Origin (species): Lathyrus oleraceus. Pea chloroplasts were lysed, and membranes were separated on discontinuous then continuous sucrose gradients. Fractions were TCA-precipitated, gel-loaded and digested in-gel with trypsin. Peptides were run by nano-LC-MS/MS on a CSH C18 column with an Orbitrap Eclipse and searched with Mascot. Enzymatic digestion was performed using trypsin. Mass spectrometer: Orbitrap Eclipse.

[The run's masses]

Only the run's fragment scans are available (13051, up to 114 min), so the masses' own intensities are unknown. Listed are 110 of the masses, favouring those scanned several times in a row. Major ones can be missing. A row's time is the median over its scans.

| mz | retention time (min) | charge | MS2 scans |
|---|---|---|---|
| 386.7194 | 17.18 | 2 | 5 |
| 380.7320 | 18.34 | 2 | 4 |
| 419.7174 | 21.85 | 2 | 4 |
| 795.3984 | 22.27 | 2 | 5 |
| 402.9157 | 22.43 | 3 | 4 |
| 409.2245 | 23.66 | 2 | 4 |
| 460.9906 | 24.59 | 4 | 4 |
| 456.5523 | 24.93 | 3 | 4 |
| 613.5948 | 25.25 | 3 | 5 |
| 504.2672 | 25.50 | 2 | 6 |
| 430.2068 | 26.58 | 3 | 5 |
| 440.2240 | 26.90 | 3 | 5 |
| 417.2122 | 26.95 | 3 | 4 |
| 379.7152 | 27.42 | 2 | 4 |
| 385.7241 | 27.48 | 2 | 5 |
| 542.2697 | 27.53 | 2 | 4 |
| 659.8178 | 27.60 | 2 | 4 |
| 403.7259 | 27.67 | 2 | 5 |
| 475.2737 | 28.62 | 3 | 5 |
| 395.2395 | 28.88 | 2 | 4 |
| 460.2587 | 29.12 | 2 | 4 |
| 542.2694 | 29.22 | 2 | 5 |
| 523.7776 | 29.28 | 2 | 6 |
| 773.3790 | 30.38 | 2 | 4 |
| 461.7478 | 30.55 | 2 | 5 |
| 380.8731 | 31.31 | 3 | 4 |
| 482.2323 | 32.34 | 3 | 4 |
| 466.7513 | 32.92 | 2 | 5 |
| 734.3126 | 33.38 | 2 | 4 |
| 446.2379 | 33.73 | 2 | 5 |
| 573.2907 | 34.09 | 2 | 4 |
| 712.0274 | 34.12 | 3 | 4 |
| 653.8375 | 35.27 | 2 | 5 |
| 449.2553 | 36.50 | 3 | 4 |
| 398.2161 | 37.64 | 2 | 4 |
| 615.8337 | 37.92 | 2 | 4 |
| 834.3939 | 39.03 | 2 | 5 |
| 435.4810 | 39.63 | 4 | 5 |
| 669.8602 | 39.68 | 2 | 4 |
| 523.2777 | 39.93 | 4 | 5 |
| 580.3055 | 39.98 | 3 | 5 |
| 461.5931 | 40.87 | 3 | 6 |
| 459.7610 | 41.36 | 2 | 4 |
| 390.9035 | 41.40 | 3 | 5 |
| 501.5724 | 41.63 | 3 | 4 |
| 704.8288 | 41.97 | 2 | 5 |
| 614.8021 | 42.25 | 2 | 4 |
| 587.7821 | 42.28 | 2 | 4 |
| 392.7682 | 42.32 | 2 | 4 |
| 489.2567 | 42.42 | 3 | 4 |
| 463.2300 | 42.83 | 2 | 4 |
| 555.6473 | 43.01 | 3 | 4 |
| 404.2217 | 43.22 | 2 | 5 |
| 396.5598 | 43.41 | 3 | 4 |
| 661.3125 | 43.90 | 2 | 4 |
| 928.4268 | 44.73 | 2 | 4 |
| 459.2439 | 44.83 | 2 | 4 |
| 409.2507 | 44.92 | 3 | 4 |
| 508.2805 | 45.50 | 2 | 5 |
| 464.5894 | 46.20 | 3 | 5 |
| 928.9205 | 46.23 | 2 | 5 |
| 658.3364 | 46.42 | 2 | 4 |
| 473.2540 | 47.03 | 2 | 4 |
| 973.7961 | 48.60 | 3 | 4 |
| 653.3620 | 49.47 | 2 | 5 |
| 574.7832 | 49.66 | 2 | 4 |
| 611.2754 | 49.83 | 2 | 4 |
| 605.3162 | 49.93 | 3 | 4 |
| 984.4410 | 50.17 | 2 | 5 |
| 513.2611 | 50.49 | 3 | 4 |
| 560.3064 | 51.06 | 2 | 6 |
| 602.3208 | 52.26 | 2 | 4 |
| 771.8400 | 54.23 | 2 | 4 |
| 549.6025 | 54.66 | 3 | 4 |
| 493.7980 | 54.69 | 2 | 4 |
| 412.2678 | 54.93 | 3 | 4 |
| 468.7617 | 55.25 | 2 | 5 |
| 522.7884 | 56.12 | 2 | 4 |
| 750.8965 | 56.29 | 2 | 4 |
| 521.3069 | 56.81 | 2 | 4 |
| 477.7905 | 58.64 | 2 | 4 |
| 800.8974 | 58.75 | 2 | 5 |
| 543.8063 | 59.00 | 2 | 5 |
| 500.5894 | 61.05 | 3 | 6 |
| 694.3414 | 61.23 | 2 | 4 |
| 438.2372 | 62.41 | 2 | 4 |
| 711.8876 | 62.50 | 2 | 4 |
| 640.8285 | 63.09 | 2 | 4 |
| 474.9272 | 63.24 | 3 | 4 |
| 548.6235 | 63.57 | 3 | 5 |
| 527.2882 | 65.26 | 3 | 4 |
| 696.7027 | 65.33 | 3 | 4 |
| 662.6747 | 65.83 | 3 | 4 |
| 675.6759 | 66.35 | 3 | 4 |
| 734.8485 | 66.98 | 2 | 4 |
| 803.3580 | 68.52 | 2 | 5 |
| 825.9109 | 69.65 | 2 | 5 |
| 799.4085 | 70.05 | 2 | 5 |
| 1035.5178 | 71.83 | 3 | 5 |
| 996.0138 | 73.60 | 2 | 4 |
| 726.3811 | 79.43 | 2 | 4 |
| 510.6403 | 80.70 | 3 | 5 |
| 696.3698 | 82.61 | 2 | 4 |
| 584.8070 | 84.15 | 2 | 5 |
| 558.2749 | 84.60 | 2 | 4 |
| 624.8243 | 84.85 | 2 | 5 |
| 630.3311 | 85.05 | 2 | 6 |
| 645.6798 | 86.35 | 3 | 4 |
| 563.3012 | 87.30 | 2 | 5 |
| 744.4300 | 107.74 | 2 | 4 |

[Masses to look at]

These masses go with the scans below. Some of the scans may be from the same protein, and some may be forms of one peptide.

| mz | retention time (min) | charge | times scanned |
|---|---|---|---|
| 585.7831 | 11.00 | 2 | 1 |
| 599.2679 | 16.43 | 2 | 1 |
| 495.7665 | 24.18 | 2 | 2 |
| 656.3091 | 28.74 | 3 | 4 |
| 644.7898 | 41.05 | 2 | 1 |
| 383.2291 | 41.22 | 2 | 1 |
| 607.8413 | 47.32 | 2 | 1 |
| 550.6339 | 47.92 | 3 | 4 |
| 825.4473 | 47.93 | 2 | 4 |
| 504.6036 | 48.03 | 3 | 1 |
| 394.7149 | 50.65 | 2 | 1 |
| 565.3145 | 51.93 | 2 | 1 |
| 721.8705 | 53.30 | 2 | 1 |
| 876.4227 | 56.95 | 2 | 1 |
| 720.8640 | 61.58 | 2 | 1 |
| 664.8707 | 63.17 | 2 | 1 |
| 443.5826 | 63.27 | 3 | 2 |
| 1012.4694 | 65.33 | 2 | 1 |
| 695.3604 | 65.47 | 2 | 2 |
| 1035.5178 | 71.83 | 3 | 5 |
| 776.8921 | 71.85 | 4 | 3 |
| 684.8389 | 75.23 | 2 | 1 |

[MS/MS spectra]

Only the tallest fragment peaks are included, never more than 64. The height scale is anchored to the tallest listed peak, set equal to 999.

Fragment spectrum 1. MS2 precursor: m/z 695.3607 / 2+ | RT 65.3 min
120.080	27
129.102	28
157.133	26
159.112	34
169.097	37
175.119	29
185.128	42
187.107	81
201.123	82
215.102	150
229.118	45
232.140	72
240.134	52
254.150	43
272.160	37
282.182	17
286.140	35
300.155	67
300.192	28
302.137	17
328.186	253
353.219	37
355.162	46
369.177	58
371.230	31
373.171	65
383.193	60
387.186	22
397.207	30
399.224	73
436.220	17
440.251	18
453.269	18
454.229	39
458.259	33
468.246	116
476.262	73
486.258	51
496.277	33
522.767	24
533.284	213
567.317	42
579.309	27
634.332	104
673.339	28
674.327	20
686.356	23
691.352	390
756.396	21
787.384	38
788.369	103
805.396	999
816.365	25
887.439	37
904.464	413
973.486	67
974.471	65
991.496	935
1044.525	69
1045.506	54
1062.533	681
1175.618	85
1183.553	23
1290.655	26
Identified fragments: 175.119 y1, 232.140 y2, 476.262 y4, 533.284 y5, 634.332 y6, 691.352 y7, 805.396 y8, 904.464 y9, 991.496 y10, 1062.533 y11, 1175.618 y12, 1290.655 y13, 215.102 b2, 328.186 b3, 399.224 b4, 486.258 b5, 756.396 b8, 673.339 y7-H2O, 674.327 y7-NH3, 787.384 y8-H2O, 788.369 y8-NH3, 887.439 y9-NH3, 973.486 y10-H2O, 974.471 y10-NH3, 1044.525 y11-H2O, 1045.506 y11-NH3, 522.767 y11-H2O^2+, 579.309 y12-H2O^2+, 468.246 b5-H2O, 567.317 b6-H2O, 187.107 a2, 300.192 a3, 371.230 a4, 458.259 a5, 686.356 p-H2O^2+, 157.133 int(IA-CO), 185.128 int(IA), 201.123 int(DI-CO), 229.118 int(DI), 254.150 int(IAS-H2O), 272.160 int(IAS), 300.155 int(DIA), 387.186 int(DIAS), 120.080 immonium F
Rank 1: VDIASVNGTGPFGR, probability 99%

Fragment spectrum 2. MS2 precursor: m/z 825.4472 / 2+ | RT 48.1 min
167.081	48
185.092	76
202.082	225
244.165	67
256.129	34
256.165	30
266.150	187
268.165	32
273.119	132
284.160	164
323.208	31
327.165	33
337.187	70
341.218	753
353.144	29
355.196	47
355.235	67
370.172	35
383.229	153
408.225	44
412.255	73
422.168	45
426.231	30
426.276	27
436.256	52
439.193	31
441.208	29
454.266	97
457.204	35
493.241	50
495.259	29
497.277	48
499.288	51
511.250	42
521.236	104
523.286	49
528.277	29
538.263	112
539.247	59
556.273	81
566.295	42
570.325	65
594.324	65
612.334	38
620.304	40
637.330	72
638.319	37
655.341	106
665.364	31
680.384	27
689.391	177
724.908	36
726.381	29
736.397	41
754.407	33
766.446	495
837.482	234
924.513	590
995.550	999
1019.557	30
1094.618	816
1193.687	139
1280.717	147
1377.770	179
Identified fragments: 244.165 y2, 341.218 y3, 412.255 y4, 499.288 y5, 570.325 y6, 766.446 y8, 837.482 y9, 924.513 y10, 995.550 y11, 1094.618 y12, 1193.687 y13, 1280.717 y14, 1377.770 y15, 689.391 y15^2+, 724.908 y16^2+, 202.082 b2, 273.119 b3, 370.172 b4, 457.204 b5, 556.273 b6, 655.341 b7, 726.381 b8, 323.208 y3-H2O, 680.384 y15-H2O^2+, 353.144 b4-NH3, 439.193 b5-H2O, 538.263 b6-H2O, 539.247 b6-NH3, 637.330 b7-H2O, 638.319 b7-NH3, 528.277 a6, 167.081 int(PS-H2O), 185.092 int(PS), 256.129 int(APS), 266.150 int(APP), 268.165 int(APV), 284.160 int(PSV), 327.165 int(ASAP), 355.196 int(APSV), 383.229 int(PSVV), 426.231 int(PVASA), 454.266 int(PSVVA), 523.286 int(PVASAP)
Rank 1: SNAPSVVASAPVASAPPK, probability 99%

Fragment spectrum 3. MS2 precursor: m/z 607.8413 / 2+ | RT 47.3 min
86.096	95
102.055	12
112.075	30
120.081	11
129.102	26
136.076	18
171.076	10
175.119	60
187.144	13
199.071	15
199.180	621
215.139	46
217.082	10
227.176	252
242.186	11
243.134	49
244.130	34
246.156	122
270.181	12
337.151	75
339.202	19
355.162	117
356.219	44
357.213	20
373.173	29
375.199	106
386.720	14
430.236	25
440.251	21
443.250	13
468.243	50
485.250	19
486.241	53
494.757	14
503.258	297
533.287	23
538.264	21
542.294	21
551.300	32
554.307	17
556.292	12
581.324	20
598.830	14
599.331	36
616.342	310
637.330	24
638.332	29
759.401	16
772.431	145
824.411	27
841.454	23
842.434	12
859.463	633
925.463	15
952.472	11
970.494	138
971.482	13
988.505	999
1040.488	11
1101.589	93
Identified fragments: 175.119 y1, 859.463 y7, 430.236 y7^2+, 988.505 y8, 494.757 y8^2+, 1101.589 y9, 551.300 y9^2+, 227.176 b2, 356.219 b3, 841.454 y7-H2O, 842.434 y7-NH3, 970.494 y8-H2O, 971.482 y8-NH3, 486.241 y8-NH3^2+, 542.294 y9-H2O^2+, 199.180 a2, 598.830 p-H2O^2+, 599.331 p-NH3^2+, 215.139 int(LE-CO), 243.134 int(LE), 86.096 immonium L/I, 102.055 immonium E
Rank 1: LLEEISQINR, probability 65% / none of these, probability 35%

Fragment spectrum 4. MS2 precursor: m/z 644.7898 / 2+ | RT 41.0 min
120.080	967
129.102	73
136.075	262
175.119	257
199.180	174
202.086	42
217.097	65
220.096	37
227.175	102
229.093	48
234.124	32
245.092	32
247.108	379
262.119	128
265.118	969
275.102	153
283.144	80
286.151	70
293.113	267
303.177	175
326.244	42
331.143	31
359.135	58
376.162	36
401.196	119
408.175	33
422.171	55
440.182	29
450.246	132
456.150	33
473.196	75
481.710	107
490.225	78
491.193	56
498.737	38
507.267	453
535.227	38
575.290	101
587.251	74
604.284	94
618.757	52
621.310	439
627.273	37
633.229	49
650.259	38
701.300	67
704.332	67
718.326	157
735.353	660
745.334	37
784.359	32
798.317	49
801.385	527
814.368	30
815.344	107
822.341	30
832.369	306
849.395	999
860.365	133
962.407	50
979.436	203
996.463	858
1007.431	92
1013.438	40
Identified fragments: 175.119 y1, 303.177 y2, 450.246 y3, 507.267 y4, 621.310 y5, 735.353 y6, 849.395 y7, 996.463 y8, 498.737 y8^2+, 293.113 b2, 440.182 b3, 286.151 y2-NH3, 604.284 y5-NH3, 718.326 y6-NH3, 832.369 y7-NH3, 979.436 y8-NH3, 490.225 y8-NH3^2+, 275.102 b2-H2O, 422.171 b3-H2O, 650.259 b5-H2O, 265.118 a2, 229.093 int(NN), 234.124 int(FN-CO), 262.119 int(FN), 376.162 int(FNN), 120.080 immonium F, 136.075 immonium Y
Rank 1: EYFNNNGFQR, probability 99%

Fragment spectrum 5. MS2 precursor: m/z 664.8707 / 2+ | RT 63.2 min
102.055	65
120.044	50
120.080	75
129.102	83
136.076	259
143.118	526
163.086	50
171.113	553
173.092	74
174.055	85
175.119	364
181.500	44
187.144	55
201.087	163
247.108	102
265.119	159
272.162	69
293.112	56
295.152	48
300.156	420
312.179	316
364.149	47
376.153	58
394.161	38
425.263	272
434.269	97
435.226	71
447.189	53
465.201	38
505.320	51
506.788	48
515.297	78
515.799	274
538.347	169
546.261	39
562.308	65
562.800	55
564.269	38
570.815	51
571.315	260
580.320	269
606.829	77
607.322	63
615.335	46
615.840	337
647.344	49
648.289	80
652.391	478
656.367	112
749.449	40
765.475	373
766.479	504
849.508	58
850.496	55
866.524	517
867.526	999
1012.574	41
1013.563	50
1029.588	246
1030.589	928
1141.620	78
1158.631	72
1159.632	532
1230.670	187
Identified fragments: 175.119 y1, 312.179 y2, 425.263 y3, 538.347 y4, 652.391 y5, 765.475 y6, 866.524 y7, 1029.588 y8, 515.297 y8^2+, 1158.631 y9, 615.335 y10^2+, 171.113 b2, 300.156 b3, 564.269 b5, 295.152 y2-NH3, 506.788 y8-NH3^2+, 570.815 y9-H2O^2+, 606.829 y10-NH3^2+, 546.261 b5-H2O, 143.118 a2, 272.162 a3, 173.092 int(AE-CO), 201.087 int(AE), 247.108 int(YT-H2O), 265.119 int(YT), 293.112 int(EY), 364.149 int(AEY), 376.153 int(EYT-H2O), 394.161 int(EYT), 465.201 int(AEYT), 102.055 immonium E, 136.076 immonium Y
Rank 1: VAEYTLNLLHR, probability 99%

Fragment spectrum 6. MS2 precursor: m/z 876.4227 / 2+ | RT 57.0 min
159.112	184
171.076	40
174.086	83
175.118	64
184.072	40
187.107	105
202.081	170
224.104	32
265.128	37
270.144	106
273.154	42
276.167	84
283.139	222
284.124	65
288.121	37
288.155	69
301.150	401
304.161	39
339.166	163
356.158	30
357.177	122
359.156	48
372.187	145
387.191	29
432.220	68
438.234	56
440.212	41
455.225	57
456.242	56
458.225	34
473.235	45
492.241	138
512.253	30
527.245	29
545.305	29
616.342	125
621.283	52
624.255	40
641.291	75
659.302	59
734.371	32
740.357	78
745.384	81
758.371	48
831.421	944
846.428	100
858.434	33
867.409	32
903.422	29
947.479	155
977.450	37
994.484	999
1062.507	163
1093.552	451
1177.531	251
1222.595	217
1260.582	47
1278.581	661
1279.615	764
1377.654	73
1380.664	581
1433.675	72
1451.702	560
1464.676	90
Identified fragments: 175.118 y1, 276.167 y2, 492.241 y4, 621.283 y5, 734.371 y6, 831.421 y7, 994.484 y8, 1093.552 y9, 1222.595 y10, 1279.615 y11, 1380.664 y12, 1451.702 y13, 202.081 b2, 301.150 b3, 372.187 b4, 473.235 b5, 659.302 b7, 758.371 b8, 977.450 y8-NH3, 184.072 b2-H2O, 283.139 b3-H2O, 284.124 b3-NH3, 455.225 b5-H2O, 641.291 b7-H2O, 740.357 b8-H2O, 903.422 b9-H2O, 174.086 a2, 273.154 a3, 159.112 int(SV-CO), 187.107 int(SV), 288.121 int(TGE), 359.156 int(ATGE)
Rank 1: NSVATGEVYPLESETR, probability 99%

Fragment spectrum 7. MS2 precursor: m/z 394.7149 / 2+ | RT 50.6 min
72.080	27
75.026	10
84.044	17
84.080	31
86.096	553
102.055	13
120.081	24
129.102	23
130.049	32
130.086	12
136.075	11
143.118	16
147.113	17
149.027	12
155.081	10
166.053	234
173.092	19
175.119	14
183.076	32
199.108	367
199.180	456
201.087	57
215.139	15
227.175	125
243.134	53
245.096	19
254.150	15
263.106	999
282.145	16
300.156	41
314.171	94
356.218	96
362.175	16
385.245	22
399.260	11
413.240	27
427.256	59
Identified fragments: 166.053 y1, 263.106 y2, 362.175 y3, 227.175 b2, 356.218 b3, 427.256 b4, 199.108 y2-CH4SO, 245.096 y2-H2O, 199.180 a2, 399.260 a4, 173.092 int(EA-CO), 183.076 int(EA-H2O), 201.087 int(EA), 215.139 int(IE-CO), 243.134 int(IE), 282.145 int(EAV-H2O), 300.156 int(EAV), 314.171 int(IEA), 413.240 int(IEAV), 72.080 immonium V, 84.044 immonium E-H2O, 86.096 immonium L/I, 102.055 immonium E
Rank 1: LIEAVPM(ox), probability 99%

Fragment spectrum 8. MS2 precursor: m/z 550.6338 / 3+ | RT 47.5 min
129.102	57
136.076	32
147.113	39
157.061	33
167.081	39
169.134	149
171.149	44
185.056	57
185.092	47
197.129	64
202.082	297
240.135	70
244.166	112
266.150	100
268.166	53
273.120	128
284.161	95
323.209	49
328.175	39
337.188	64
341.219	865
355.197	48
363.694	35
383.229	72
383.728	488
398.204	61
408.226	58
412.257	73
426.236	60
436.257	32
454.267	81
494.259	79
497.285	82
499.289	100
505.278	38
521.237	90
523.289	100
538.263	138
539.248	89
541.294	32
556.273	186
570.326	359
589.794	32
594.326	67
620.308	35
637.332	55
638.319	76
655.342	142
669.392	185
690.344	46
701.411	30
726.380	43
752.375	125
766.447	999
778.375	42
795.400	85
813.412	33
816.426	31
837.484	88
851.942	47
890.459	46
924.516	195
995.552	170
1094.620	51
The same neutral mass as scan 2, in a different charge state. Shared peaks include that scan's y4, y5, y6, y8, y9, y10, y11 and y12.
Identified fragments: 147.113 y1, 244.166 y2, 341.219 y3, 412.257 y4, 499.289 y5, 570.326 y6, 669.392 y7, 766.447 y8, 383.728 y8^2+, 837.484 y9, 924.516 y10, 995.552 y11, 1094.620 y12, 202.082 b2, 273.120 b3, 556.273 b6, 655.342 b7, 726.380 b8, 813.412 b9, 129.102 y1-H2O, 323.209 y3-H2O, 185.056 b2-NH3, 538.263 b6-H2O, 539.248 b6-NH3, 637.332 b7-H2O, 638.319 b7-NH3, 795.400 b9-H2O, 167.081 int(PS-H2O), 169.134 int(PV-CO), 185.092 int(PS), 197.129 int(PV), 266.150 int(APP), 268.166 int(APV), 284.161 int(PSV), 355.197 int(APSV), 383.229 int(PSVV), 426.236 int(PVASA), 454.267 int(PSVVA), 523.289 int(PVASAP)
Rank 1: SNAPSVVASAPVASAPPK, probability 99%

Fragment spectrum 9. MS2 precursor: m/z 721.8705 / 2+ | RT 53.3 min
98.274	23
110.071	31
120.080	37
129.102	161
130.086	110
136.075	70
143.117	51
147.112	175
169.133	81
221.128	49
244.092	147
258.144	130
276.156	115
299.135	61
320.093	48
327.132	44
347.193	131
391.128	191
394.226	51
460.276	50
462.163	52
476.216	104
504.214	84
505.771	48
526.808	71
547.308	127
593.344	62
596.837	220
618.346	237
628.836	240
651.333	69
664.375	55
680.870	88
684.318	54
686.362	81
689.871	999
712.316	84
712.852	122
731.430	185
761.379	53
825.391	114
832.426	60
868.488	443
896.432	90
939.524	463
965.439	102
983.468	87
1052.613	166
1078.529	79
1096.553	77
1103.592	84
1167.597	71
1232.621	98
Identified fragments: 147.112 y1, 276.156 y2, 347.193 y3, 460.276 y4, 547.308 y5, 618.346 y6, 731.430 y7, 868.488 y8, 939.524 y9, 1052.613 y10, 526.808 y10^2+, 628.836 y12^2+, 244.092 b3, 391.128 b4, 504.214 b5, 712.316 b7, 825.391 b8, 896.432 b9, 983.468 b10, 1096.553 b11, 1167.597 b12, 129.102 y1-H2O, 130.086 y1-NH3, 258.144 y2-H2O, 596.837 y12-CH4SO^2+, 327.132 b4-CH4SO, 832.426 b9-CH4SO, 1078.529 b11-H2O, 1103.592 b12-CH4SO, 1232.621 b13-CH4SO, 476.216 a5, 684.318 a7, 689.871 p-CH4SO^2+, 320.093 int(DGM(ox)), 110.071 immonium H
Rank 1: ADGM(ox)IAHLASLAEK, probability 99%

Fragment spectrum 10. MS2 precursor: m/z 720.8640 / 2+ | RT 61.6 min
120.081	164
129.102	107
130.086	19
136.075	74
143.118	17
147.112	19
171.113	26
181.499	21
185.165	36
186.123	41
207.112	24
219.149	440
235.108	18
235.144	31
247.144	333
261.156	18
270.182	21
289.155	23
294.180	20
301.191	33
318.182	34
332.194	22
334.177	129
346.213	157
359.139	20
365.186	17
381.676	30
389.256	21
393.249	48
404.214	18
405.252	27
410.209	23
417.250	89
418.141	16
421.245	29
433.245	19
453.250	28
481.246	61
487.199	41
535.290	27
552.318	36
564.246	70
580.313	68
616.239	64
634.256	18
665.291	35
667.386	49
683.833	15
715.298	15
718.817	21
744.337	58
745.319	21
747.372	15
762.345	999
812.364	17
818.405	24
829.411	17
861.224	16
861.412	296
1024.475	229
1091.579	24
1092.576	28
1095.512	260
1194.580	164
Identified fragments: 147.112 y1, 404.214 y3, 564.246 y4, 665.291 y5, 762.345 y6, 381.676 y6^2+, 861.412 y7, 1024.475 y8, 1095.512 y9, 1194.580 y10, 247.144 b2, 346.213 b3, 417.250 b4, 580.313 b5, 129.102 y1-H2O, 130.086 y1-NH3, 744.337 y6-H2O, 745.319 y6-NH3, 219.149 a2, 389.256 a4, 552.318 a5, 143.118 int(VA-CO), 171.113 int(VA), 207.112 int(AY-CO), 235.108 int(AY), 270.182 int(VVA), 334.177 int(VAY), 359.139 int(PTC(cam)), 418.141 int(C(cam)QE), 433.245 int(VVAY), 487.199 int(PTC(cam)Q), 616.239 int(PTC(cam)QE), 120.081 immonium F, 136.075 immonium Y
Rank 1: FVVAYVPTC(cam)QEK, probability 99%

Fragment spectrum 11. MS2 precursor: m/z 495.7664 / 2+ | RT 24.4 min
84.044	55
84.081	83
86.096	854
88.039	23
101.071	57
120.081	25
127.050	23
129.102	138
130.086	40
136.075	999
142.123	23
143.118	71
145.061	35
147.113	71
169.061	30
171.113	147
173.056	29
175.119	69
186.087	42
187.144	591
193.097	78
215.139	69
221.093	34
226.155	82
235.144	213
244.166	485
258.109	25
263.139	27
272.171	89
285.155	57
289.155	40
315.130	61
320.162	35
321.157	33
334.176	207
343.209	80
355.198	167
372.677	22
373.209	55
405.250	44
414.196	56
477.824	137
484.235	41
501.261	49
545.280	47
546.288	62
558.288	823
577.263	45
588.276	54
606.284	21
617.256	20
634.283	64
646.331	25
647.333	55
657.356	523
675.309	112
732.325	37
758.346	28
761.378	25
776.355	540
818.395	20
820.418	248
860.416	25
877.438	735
Identified fragments: 147.113 y1, 244.166 y2, 373.209 y3, 501.261 y4, 558.288 y5, 657.356 y6, 820.418 y7, 877.438 y8, 171.113 b2, 334.176 b3, 129.102 y1-H2O, 130.086 y1-NH3, 226.155 y2-H2O, 355.198 y3-H2O, 484.235 y4-NH3, 860.416 y8-NH3, 143.118 a2, 186.087 int(GQ), 193.097 int(GY-CO), 221.093 int(GY), 235.144 int(YV-CO), 258.109 int(QE), 263.139 int(YV), 285.155 int(VGQ), 315.130 int(GQE), 320.162 int(GYV), 414.196 int(VGQE), 84.044 immonium E-H2O, 84.081 immonium K-NH3, 86.096 immonium L/I, 101.071 immonium Q, 136.075 immonium Y
Rank 1: IGYVGQEPK, probability 99%

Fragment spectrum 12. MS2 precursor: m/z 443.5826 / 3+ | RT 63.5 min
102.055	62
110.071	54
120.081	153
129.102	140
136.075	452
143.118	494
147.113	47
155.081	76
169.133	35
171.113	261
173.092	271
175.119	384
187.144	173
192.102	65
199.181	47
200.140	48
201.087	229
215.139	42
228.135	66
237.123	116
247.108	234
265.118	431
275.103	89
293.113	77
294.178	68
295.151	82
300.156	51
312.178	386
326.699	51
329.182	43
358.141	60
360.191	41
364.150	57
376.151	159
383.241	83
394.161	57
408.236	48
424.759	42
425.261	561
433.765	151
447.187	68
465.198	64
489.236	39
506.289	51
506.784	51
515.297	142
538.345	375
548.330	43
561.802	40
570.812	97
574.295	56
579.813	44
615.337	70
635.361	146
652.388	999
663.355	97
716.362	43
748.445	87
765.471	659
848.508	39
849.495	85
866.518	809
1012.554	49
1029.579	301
Same neutral mass as scan 5, in a different charge state and at about the same time. The peaks in common include that scan's y3, y4, y5, y6, y7, y8, y8^2+ and y10^2+.
Identified fragments: 175.119 y1, 312.178 y2, 425.261 y3, 538.345 y4, 652.388 y5, 326.699 y5^2+, 765.471 y6, 383.241 y6^2+, 866.518 y7, 433.765 y7^2+, 1029.579 y8, 515.297 y8^2+, 579.813 y9^2+, 615.337 y10^2+, 171.113 b2, 300.156 b3, 295.151 y2-NH3, 408.236 y3-NH3, 635.361 y5-NH3, 748.445 y6-NH3, 848.508 y7-H2O, 849.495 y7-NH3, 424.759 y7-H2O^2+, 1012.554 y8-NH3, 506.289 y8-H2O^2+, 506.784 y8-NH3^2+, 570.812 y9-H2O^2+, 143.118 a2, 173.092 int(AE-CO), 187.144 int(TL-CO), 200.140 int(LN-CO), 201.087 int(AE), 215.139 int(TL), 228.135 int(LN), 237.123 int(YT-CO), 247.108 int(YT-H2O), 265.118 int(YT), 275.103 int(EY-H2O), 293.113 int(EY), 329.182 int(TLN), 364.150 int(AEY), 376.151 int(EYT-H2O), 394.161 int(EYT), 465.198 int(AEYT), 102.055 immonium E, 110.071 immonium H, 136.075 immonium Y
Rank 1: VAEYTLNLLHR, probability 99%

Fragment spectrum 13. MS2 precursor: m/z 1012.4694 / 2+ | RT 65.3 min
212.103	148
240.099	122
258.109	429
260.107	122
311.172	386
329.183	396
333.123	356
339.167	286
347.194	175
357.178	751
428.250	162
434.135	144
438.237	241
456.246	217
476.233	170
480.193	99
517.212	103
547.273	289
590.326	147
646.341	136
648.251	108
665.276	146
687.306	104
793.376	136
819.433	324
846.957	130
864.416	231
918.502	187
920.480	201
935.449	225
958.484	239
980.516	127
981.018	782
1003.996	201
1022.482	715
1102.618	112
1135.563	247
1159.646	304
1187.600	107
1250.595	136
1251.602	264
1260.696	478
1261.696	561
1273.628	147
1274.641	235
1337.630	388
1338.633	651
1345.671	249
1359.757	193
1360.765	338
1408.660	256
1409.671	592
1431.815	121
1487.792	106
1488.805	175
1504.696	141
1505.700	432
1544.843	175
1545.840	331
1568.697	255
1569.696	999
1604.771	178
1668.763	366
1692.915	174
Identified fragments: 347.194 y3, 476.233 y4, 547.273 y5, 646.341 y6, 793.376 y7, 864.416 y8, 935.449 y9, 1022.482 y10, 1135.563 y11, 1250.595 y12, 1337.630 y13, 1408.660 y14, 1568.697 y15, 258.109 b3, 357.178 b4, 456.246 b5, 687.306 b7, 329.183 y3-H2O, 958.484 y10-CH4SO, 1273.628 y13-CH4SO, 1504.696 y15-CH4SO, 240.099 b3-H2O, 339.167 b4-H2O, 438.237 b5-H2O, 428.250 a5, 434.135 int(C(cam)ASD)
Rank 1: EGAVVC(cam)ASDISAAM(ox)VAEAEK, probability 99%
Further peaks fit a co-eluting peptide: NAM(ox)FGGAVTGALVSAASNNKK [z=2] - 333.123 b3, 480.193 b4, 590.326 y5, 665.276 b7, 819.433 y8, 918.502 y9, 1102.618 y11, 1159.646 y12, 1260.696 y13, 1359.757 y14, 1544.843 y17

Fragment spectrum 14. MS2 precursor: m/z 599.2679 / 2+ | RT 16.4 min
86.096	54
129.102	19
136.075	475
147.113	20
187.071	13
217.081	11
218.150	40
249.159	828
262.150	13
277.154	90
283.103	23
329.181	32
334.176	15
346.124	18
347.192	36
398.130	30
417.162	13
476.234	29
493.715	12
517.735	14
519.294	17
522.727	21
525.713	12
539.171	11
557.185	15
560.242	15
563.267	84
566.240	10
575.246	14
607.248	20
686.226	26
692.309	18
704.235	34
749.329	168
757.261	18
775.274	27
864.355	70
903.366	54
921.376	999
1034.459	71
Identified fragments: 147.113 y1, 218.150 y2, 347.192 y3, 476.234 y4, 563.267 y5, 692.309 y6, 749.329 y7, 864.355 y8, 921.376 y9, 1034.459 y10, 517.735 y10^2+, 277.154 b2, 334.176 b3, 129.102 y1-H2O, 329.181 y3-H2O, 903.366 y9-H2O, 249.159 a2, 187.071 int(GE), 217.081 int(ES), 346.124 int(ESE), 417.162 int(SEEA), 86.096 immonium L/I, 136.075 immonium Y
Rank 1: YIGDGESEEAK, probability 99%

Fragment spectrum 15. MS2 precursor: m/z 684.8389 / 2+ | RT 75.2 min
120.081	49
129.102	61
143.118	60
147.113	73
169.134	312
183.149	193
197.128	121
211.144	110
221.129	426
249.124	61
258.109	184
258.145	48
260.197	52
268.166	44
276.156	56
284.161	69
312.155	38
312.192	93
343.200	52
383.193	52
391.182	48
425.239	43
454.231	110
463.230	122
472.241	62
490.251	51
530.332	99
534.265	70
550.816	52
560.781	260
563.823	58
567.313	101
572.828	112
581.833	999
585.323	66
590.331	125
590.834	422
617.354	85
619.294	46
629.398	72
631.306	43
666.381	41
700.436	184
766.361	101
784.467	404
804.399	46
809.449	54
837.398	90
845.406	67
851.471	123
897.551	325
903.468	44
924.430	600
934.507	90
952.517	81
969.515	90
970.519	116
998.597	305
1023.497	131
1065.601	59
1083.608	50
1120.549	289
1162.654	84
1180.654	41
Identified fragments: 147.113 y1, 276.156 y2, 391.182 y3, 490.251 y4, 619.294 y5, 766.361 y6, 837.398 y7, 924.430 y8, 1023.497 y9, 1120.549 y10, 560.781 y10^2+, 249.124 b2, 129.102 y1-H2O, 258.145 y2-H2O, 472.241 y4-H2O, 221.129 a2, 284.161 int(PVS), 631.306 int(PVSAFE), 120.081 immonium F
Rank 1: TFPVSAFEVDEK, probability 99%
Further peaks fit a co-eluting peptide: AADLTLVPSAAIAR [z=2] - 258.109 b3, 585.323 b6, 784.467 y8, 897.551 y9, 998.597 y10

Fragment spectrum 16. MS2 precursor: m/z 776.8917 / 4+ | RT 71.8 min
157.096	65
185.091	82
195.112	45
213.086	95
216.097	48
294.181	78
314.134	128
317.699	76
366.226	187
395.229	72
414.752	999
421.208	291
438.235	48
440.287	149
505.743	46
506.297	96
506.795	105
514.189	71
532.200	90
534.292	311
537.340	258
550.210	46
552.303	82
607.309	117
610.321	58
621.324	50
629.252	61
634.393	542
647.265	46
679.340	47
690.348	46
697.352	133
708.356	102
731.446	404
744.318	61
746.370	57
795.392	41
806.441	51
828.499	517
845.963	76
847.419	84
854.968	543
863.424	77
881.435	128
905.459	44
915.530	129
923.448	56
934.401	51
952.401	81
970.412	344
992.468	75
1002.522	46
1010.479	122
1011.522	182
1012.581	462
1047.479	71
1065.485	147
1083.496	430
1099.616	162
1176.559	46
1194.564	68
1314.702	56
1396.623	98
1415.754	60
Identified fragments: 440.287 y4, 537.340 y5, 634.393 y6, 317.699 y6^2+, 731.446 y7, 366.226 y7^2+, 828.499 y8, 414.752 y8^2+, 915.530 y9, 1012.581 y10, 506.795 y10^2+, 1099.616 y11, 1314.702 y13, 1415.754 y14, 806.441 y16^2+, 854.968 y17^2+, 1011.522 y20^2+, 550.210 b7, 647.265 b8, 744.318 b9, 970.412 b11, 1083.496 b12, 1396.623 b15, 845.963 y17-H2O^2+, 1002.522 y20-H2O^2+, 532.200 b7-H2O, 629.252 b8-H2O, 952.401 b11-H2O, 1065.485 b12-H2O, 157.096 int(SP-CO), 185.091 int(SP), 195.112 int(PP), 213.086 int(PD), 216.097 int(SQ), 294.181 int(PPV), 314.134 int(PDT), 395.229 int(TPPV), 421.208 int(PPPE), 534.292 int(PPPEI), 607.309 int(PDTPPV), 610.321 int(PPVTSQ)
Rank 1: SGSGSSSPPPEIPDTPPVTSQSPSPPPPPPVK, probability 99%

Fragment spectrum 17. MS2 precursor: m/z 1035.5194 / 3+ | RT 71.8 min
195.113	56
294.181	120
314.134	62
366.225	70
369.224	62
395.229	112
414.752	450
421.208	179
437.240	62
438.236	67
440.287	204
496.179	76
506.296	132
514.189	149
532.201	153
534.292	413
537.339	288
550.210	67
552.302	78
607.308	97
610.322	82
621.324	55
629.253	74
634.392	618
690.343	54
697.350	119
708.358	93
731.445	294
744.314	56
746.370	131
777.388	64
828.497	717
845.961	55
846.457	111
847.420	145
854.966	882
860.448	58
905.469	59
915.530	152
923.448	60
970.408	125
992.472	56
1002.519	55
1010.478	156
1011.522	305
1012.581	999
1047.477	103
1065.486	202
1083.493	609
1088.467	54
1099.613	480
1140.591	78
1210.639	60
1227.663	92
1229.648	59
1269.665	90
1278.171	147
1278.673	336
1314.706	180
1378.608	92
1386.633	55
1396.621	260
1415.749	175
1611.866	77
Same neutral mass as scan 16, at another charge and at about the same time. Shared peaks include that scan's y8^2+, y9, y10, y11, y13, y14, y17^2+ and y20^2+.
Identified fragments: 440.287 y4, 537.339 y5, 634.392 y6, 731.445 y7, 366.225 y7^2+, 828.497 y8, 414.752 y8^2+, 915.530 y9, 1012.581 y10, 1099.613 y11, 1227.663 y12, 1314.706 y13, 1415.749 y14, 1611.866 y16, 854.966 y17^2+, 1011.522 y20^2+, 1229.648 y24^2+, 1278.171 y25^2+, 550.210 b7, 744.314 b9, 970.408 b11, 1083.493 b12, 1396.621 b15, 1210.639 y12-NH3, 845.961 y17-H2O^2+, 846.457 y17-NH3^2+, 1002.519 y20-H2O^2+, 1269.665 y25-NH3^2+, 532.201 b7-H2O, 629.253 b8-H2O, 1065.486 b12-H2O, 1378.608 b15-H2O, 195.113 int(PP), 294.181 int(PPV), 314.134 int(PDT), 395.229 int(TPPV), 421.208 int(PPPE), 437.240 int(PPEI), 534.292 int(PPPEI), 607.308 int(PDTPPV), 610.322 int(PPVTSQ), 1278.673 y25^2+ iso1
Rank 1: SGSGSSSPPPEIPDTPPVTSQSPSPPPPPPVK, probability 99%

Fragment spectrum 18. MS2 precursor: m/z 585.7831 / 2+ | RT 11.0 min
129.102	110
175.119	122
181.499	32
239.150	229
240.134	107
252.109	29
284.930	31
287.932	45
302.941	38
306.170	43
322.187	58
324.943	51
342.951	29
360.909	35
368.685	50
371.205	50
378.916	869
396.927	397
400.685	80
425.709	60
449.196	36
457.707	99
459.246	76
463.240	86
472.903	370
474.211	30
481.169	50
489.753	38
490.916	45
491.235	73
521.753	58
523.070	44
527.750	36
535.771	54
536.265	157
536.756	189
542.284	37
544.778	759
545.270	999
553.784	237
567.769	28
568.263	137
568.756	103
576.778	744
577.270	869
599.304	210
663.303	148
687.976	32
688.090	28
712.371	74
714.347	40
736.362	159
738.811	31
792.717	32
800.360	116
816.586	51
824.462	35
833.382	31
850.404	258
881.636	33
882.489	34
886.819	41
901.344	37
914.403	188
Identified fragments: 175.119 y1, 322.187 y2, 459.246 y3, 663.303 y5, 800.360 y6, 400.685 y6^2+, 914.403 y7, 457.707 y7^2+, 521.753 y8^2+, 371.205 b3, 542.284 y4-CH4SO, 599.304 y5-CH4SO, 736.362 y6-CH4SO, 368.685 y6-CH4SO^2+, 850.404 y7-CH4SO, 425.709 y7-CH4SO^2+, 449.196 y7-NH3^2+, 489.753 y8-CH4SO^2+, 239.150 b2-H2O, 240.134 b2-NH3, 491.235 b4-NH3, 553.784 p-CH4SO^2+, 576.778 p-H2O^2+, 577.270 p-NH3^2+
Rank 1: QKNHGM(ox)HFR, probability 99%

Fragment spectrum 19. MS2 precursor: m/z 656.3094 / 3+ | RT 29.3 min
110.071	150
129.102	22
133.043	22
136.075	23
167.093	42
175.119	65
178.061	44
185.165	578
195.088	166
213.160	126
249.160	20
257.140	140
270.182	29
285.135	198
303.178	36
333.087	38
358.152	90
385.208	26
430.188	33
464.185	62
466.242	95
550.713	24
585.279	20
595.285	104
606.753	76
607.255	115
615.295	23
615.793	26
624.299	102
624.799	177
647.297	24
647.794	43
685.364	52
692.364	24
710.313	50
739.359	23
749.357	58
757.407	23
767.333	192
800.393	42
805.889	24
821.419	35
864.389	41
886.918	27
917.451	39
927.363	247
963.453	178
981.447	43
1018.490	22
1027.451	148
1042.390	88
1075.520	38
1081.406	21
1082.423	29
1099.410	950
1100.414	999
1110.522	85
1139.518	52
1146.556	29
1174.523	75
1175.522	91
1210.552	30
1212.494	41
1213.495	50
Identified fragments: 175.119 y1, 821.419 y6, 981.447 y7, 1139.518 y9, 1210.552 y10, 886.918 y15^2+, 195.088 b2, 358.152 b3, 585.279 b5, 917.451 y7-CH4SO, 1075.520 y9-CH4SO, 1146.556 y10-CH4SO, 647.297 y11-H2O^2+, 647.794 y11-NH3^2+, 739.359 b7-H2O, 167.093 a2, 110.071 immonium H, 133.043 immonium C(cam), 136.075 immonium Y
Rank 1: GHYLNATAGTC(cam)EEM(ox)LKR, probability 99%
Further peaks fit a co-eluting peptide: VIGDC(cam)GDEYRGA [z=2] - 213.160 b2, 270.182 b3, 303.178 y3, 385.208 b4, 466.242 y4, 595.285 y5, 710.313 y6, 767.333 y7, 927.363 y8, 1042.390 y9, 1099.410 y10, 1212.494 y11

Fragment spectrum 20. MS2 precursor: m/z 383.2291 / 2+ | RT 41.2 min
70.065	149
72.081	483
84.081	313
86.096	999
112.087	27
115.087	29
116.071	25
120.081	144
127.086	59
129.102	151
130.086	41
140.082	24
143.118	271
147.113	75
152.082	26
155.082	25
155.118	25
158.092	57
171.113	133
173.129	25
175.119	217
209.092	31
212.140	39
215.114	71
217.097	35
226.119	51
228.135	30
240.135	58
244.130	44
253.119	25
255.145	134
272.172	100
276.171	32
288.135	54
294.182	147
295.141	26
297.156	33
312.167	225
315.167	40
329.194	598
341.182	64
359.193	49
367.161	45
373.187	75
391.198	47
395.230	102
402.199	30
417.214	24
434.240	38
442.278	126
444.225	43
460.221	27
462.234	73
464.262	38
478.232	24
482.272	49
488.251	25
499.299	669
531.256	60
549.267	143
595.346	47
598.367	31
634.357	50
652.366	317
Identified fragments: 147.113 y1, 294.182 y2, 395.230 y3, 595.346 y5, 652.366 y6, 171.113 b2, 129.102 y1-H2O, 130.086 y1-NH3, 276.171 y2-H2O, 634.357 y6-H2O, 240.135 b3-H2O, 143.118 a2, 359.193 int(GSLT), 84.081 immonium K-NH3, 86.096 immonium L/I, 120.081 immonium F
Rank 1: IGSLTFK, probability 95%
Further peaks fit a co-eluting peptide: DKFSAVGLGPR [z=3] - 175.119 y1, 244.130 b2, 272.172 y2, 329.194 y3, 391.198 b3, 442.278 y4, 478.232 b4, 499.299 y5, 549.267 b5, 598.367 y6

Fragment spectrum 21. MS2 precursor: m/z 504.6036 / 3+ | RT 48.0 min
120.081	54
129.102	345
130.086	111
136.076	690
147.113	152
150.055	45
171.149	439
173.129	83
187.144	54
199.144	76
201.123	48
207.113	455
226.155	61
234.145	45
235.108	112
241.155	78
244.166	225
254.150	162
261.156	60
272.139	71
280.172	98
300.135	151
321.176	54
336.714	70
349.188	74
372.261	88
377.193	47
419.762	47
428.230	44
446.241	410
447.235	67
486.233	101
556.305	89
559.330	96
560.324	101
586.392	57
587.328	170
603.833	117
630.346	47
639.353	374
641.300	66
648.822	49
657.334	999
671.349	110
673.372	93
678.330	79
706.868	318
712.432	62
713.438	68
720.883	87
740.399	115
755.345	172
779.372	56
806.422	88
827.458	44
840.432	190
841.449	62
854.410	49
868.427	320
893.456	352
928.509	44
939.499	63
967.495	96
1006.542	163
Identified fragments: 147.113 y1, 234.145 y2, 321.176 y3, 678.330 y6, 806.422 y7, 893.456 y8, 447.235 y8^2+, 1006.542 y9, 603.833 y11^2+, 639.353 y12^2+, 720.883 y13^2+, 235.108 b2, 129.102 y1-H2O, 130.086 y1-NH3, 630.346 y12-H2O^2+, 207.113 a2, 136.076 immonium Y
Rank 1: AYASLISKDELSSK, probability 99%

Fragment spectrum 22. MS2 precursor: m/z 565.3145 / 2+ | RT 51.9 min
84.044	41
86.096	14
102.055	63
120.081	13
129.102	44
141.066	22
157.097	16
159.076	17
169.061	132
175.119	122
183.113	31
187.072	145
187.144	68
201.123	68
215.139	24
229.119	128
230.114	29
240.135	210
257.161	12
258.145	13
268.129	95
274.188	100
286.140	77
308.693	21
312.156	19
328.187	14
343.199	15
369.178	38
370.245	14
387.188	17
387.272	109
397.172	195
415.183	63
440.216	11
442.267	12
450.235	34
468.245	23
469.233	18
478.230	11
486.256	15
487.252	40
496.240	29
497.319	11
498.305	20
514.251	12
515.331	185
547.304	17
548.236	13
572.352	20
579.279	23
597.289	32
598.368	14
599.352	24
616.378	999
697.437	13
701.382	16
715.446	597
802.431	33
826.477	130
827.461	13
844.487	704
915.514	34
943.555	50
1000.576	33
Identified fragments: 175.119 y1, 274.188 y2, 387.272 y3, 515.331 y4, 616.378 y5, 308.693 y5^2+, 715.446 y6, 844.487 y7, 943.555 y8, 1000.576 y9, 187.072 b2, 286.140 b3, 415.183 b4, 514.251 b5, 257.161 y2-NH3, 370.245 y3-NH3, 497.319 y4-H2O, 498.305 y4-NH3, 598.368 y5-H2O, 599.352 y5-NH3, 697.437 y6-H2O, 826.477 y7-H2O, 827.461 y7-NH3, 169.061 b2-H2O, 268.129 b3-H2O, 397.172 b4-H2O, 496.240 b5-H2O, 597.289 b6-H2O, 102.055 a1, 159.076 a2, 258.145 a3, 387.188 a4, 486.256 a5, 129.102 int(GV-CO), 157.097 int(GV), 183.113 int(VT-H2O), 201.123 int(VT), 229.119 int(VE), 230.114 int(TQ), 328.187 int(VEV), 343.199 int(TQI), 442.267 int(VTQI), 84.044 immonium E-H2O, 86.096 immonium L/I
Rank 1: EGVEVTQIVR, probability 99%

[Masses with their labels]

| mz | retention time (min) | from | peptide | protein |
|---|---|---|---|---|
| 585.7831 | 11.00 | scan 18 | QKNHGM(ox)HFR | rbcL |
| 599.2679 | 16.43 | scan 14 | YIGDGESEEAK | Fructose-bisphosphate aldolase 2, chloroplastic (Q01517) |
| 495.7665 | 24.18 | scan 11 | IGYVGQEPK | ABC transporter B member 26 (A0A9D4YHW5) |
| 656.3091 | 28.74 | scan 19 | GHYLNATAGTC(cam)EEM(ox)LKR | rbcL |
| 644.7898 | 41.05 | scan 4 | EYFNNNGFQR | Magnesium-protoporphyrin IX methyltransferase C-terminal domain-containing protein (A0A9D4VH96) |
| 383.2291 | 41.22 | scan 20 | IGSLTFK | 1-deoxy-D-xylulose-5-phosphate reductoisomerase (A0A9D4XDR1) |
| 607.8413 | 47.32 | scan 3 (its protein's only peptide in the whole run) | LLEEISQINR (uncertain) | Uncharacterized protein (A0A9D5BLZ1), if the peptide is right (rests on one peptide) |
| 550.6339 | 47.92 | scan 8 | SNAPSVVASAPVASAPPK | Dihydrolipoamide acetyltransferase component of pyruvate dehydrogenase complex (A0A9D4WGX6) |
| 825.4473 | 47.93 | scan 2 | SNAPSVVASAPVASAPPK | Dihydrolipoamide acetyltransferase component of pyruvate dehydrogenase complex (A0A9D4WGX6) |
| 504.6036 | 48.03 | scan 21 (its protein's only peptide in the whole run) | AYASLISKDELSSK | Pentatricopeptide repeat-containing protein At1g02150 (A0A9D4X4F0) (rests on one peptide) |
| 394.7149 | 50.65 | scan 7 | LIEAVPM(ox) | Magnesium-protoporphyrin IX methyltransferase C-terminal domain-containing protein (A0A9D4VH96) |
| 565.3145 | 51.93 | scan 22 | EGVEVTQIVR | Large ribosomal subunit protein uL5c (A0A9D4XXV9) |
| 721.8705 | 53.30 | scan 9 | ADGM(ox)IAHLASLAEK | Magnesium-protoporphyrin IX methyltransferase C-terminal domain-containing protein (A0A9D4VH96) |
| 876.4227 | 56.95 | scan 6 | NSVATGEVYPLESETR | 3-isopropylmalate dehydratase (A0A9D5A355) |
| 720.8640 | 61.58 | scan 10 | FVVAYVPTC(cam)QEK | Peptidase S49 domain-containing protein (A0A9D4YPC1) |
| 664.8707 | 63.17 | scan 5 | VAEYTLNLLHR | Fructose-bisphosphate aldolase 2, chloroplastic (Q01517) |
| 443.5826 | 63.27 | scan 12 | VAEYTLNLLHR | Fructose-bisphosphate aldolase 2, chloroplastic (Q01517) |
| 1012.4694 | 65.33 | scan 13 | EGAVVC(cam)ASDISAAM(ox)VAEAEK | Magnesium-protoporphyrin IX methyltransferase C-terminal domain-containing protein (A0A9D4VH96) |
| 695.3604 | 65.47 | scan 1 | VDIASVNGTGPFGR | Dihydrolipoamide acetyltransferase component of pyruvate dehydrogenase complex (A0A9D4WGX6) |
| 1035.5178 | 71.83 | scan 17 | SGSGSSSPPPEIPDTPPVTSQSPSPPPPPPVK | Dihydrolipoamide acetyltransferase component of pyruvate dehydrogenase complex (A0A9D4WGX6) |
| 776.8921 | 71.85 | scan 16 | SGSGSSSPPPEIPDTPPVTSQSPSPPPPPPVK | Dihydrolipoamide acetyltransferase component of pyruvate dehydrogenase complex (A0A9D4WGX6) |
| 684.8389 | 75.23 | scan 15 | TFPVSAFEVDEK | Uncharacterized protein (A0A9D4XT07) |

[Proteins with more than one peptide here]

- Scans 1, 2, 8, 16 and 17: 3 peptides of Dihydrolipoamide acetyltransferase component of pyruvate dehydrogenase complex (KIW84_066128, A0A9D4WGX6). These scans cover residues 145-176, 200-213 and 230-247 of its 482 residues.
- Scans 4, 7, 9 and 13: 4 peptides of Magnesium-protoporphyrin IX methyltransferase C-terminal domain-containing protein (KIW84_071032, A0A9D4VH96). These scans cover residues 102-111, 172-191, 234-247 and 313-319 of its 319 residues.
- Scans 5, 12 and 14: 2 peptides of Fructose-bisphosphate aldolase 2, chloroplastic (Q01517). These scans cover residues 238-248 and 330-340 of its 349 residues.
- Scans 18 and 19: 2 peptides of Ribulose bisphosphate carboxylase large chain (rbcL, P04717). These scans cover residues 237-253 and 304-312 of its 475 residues.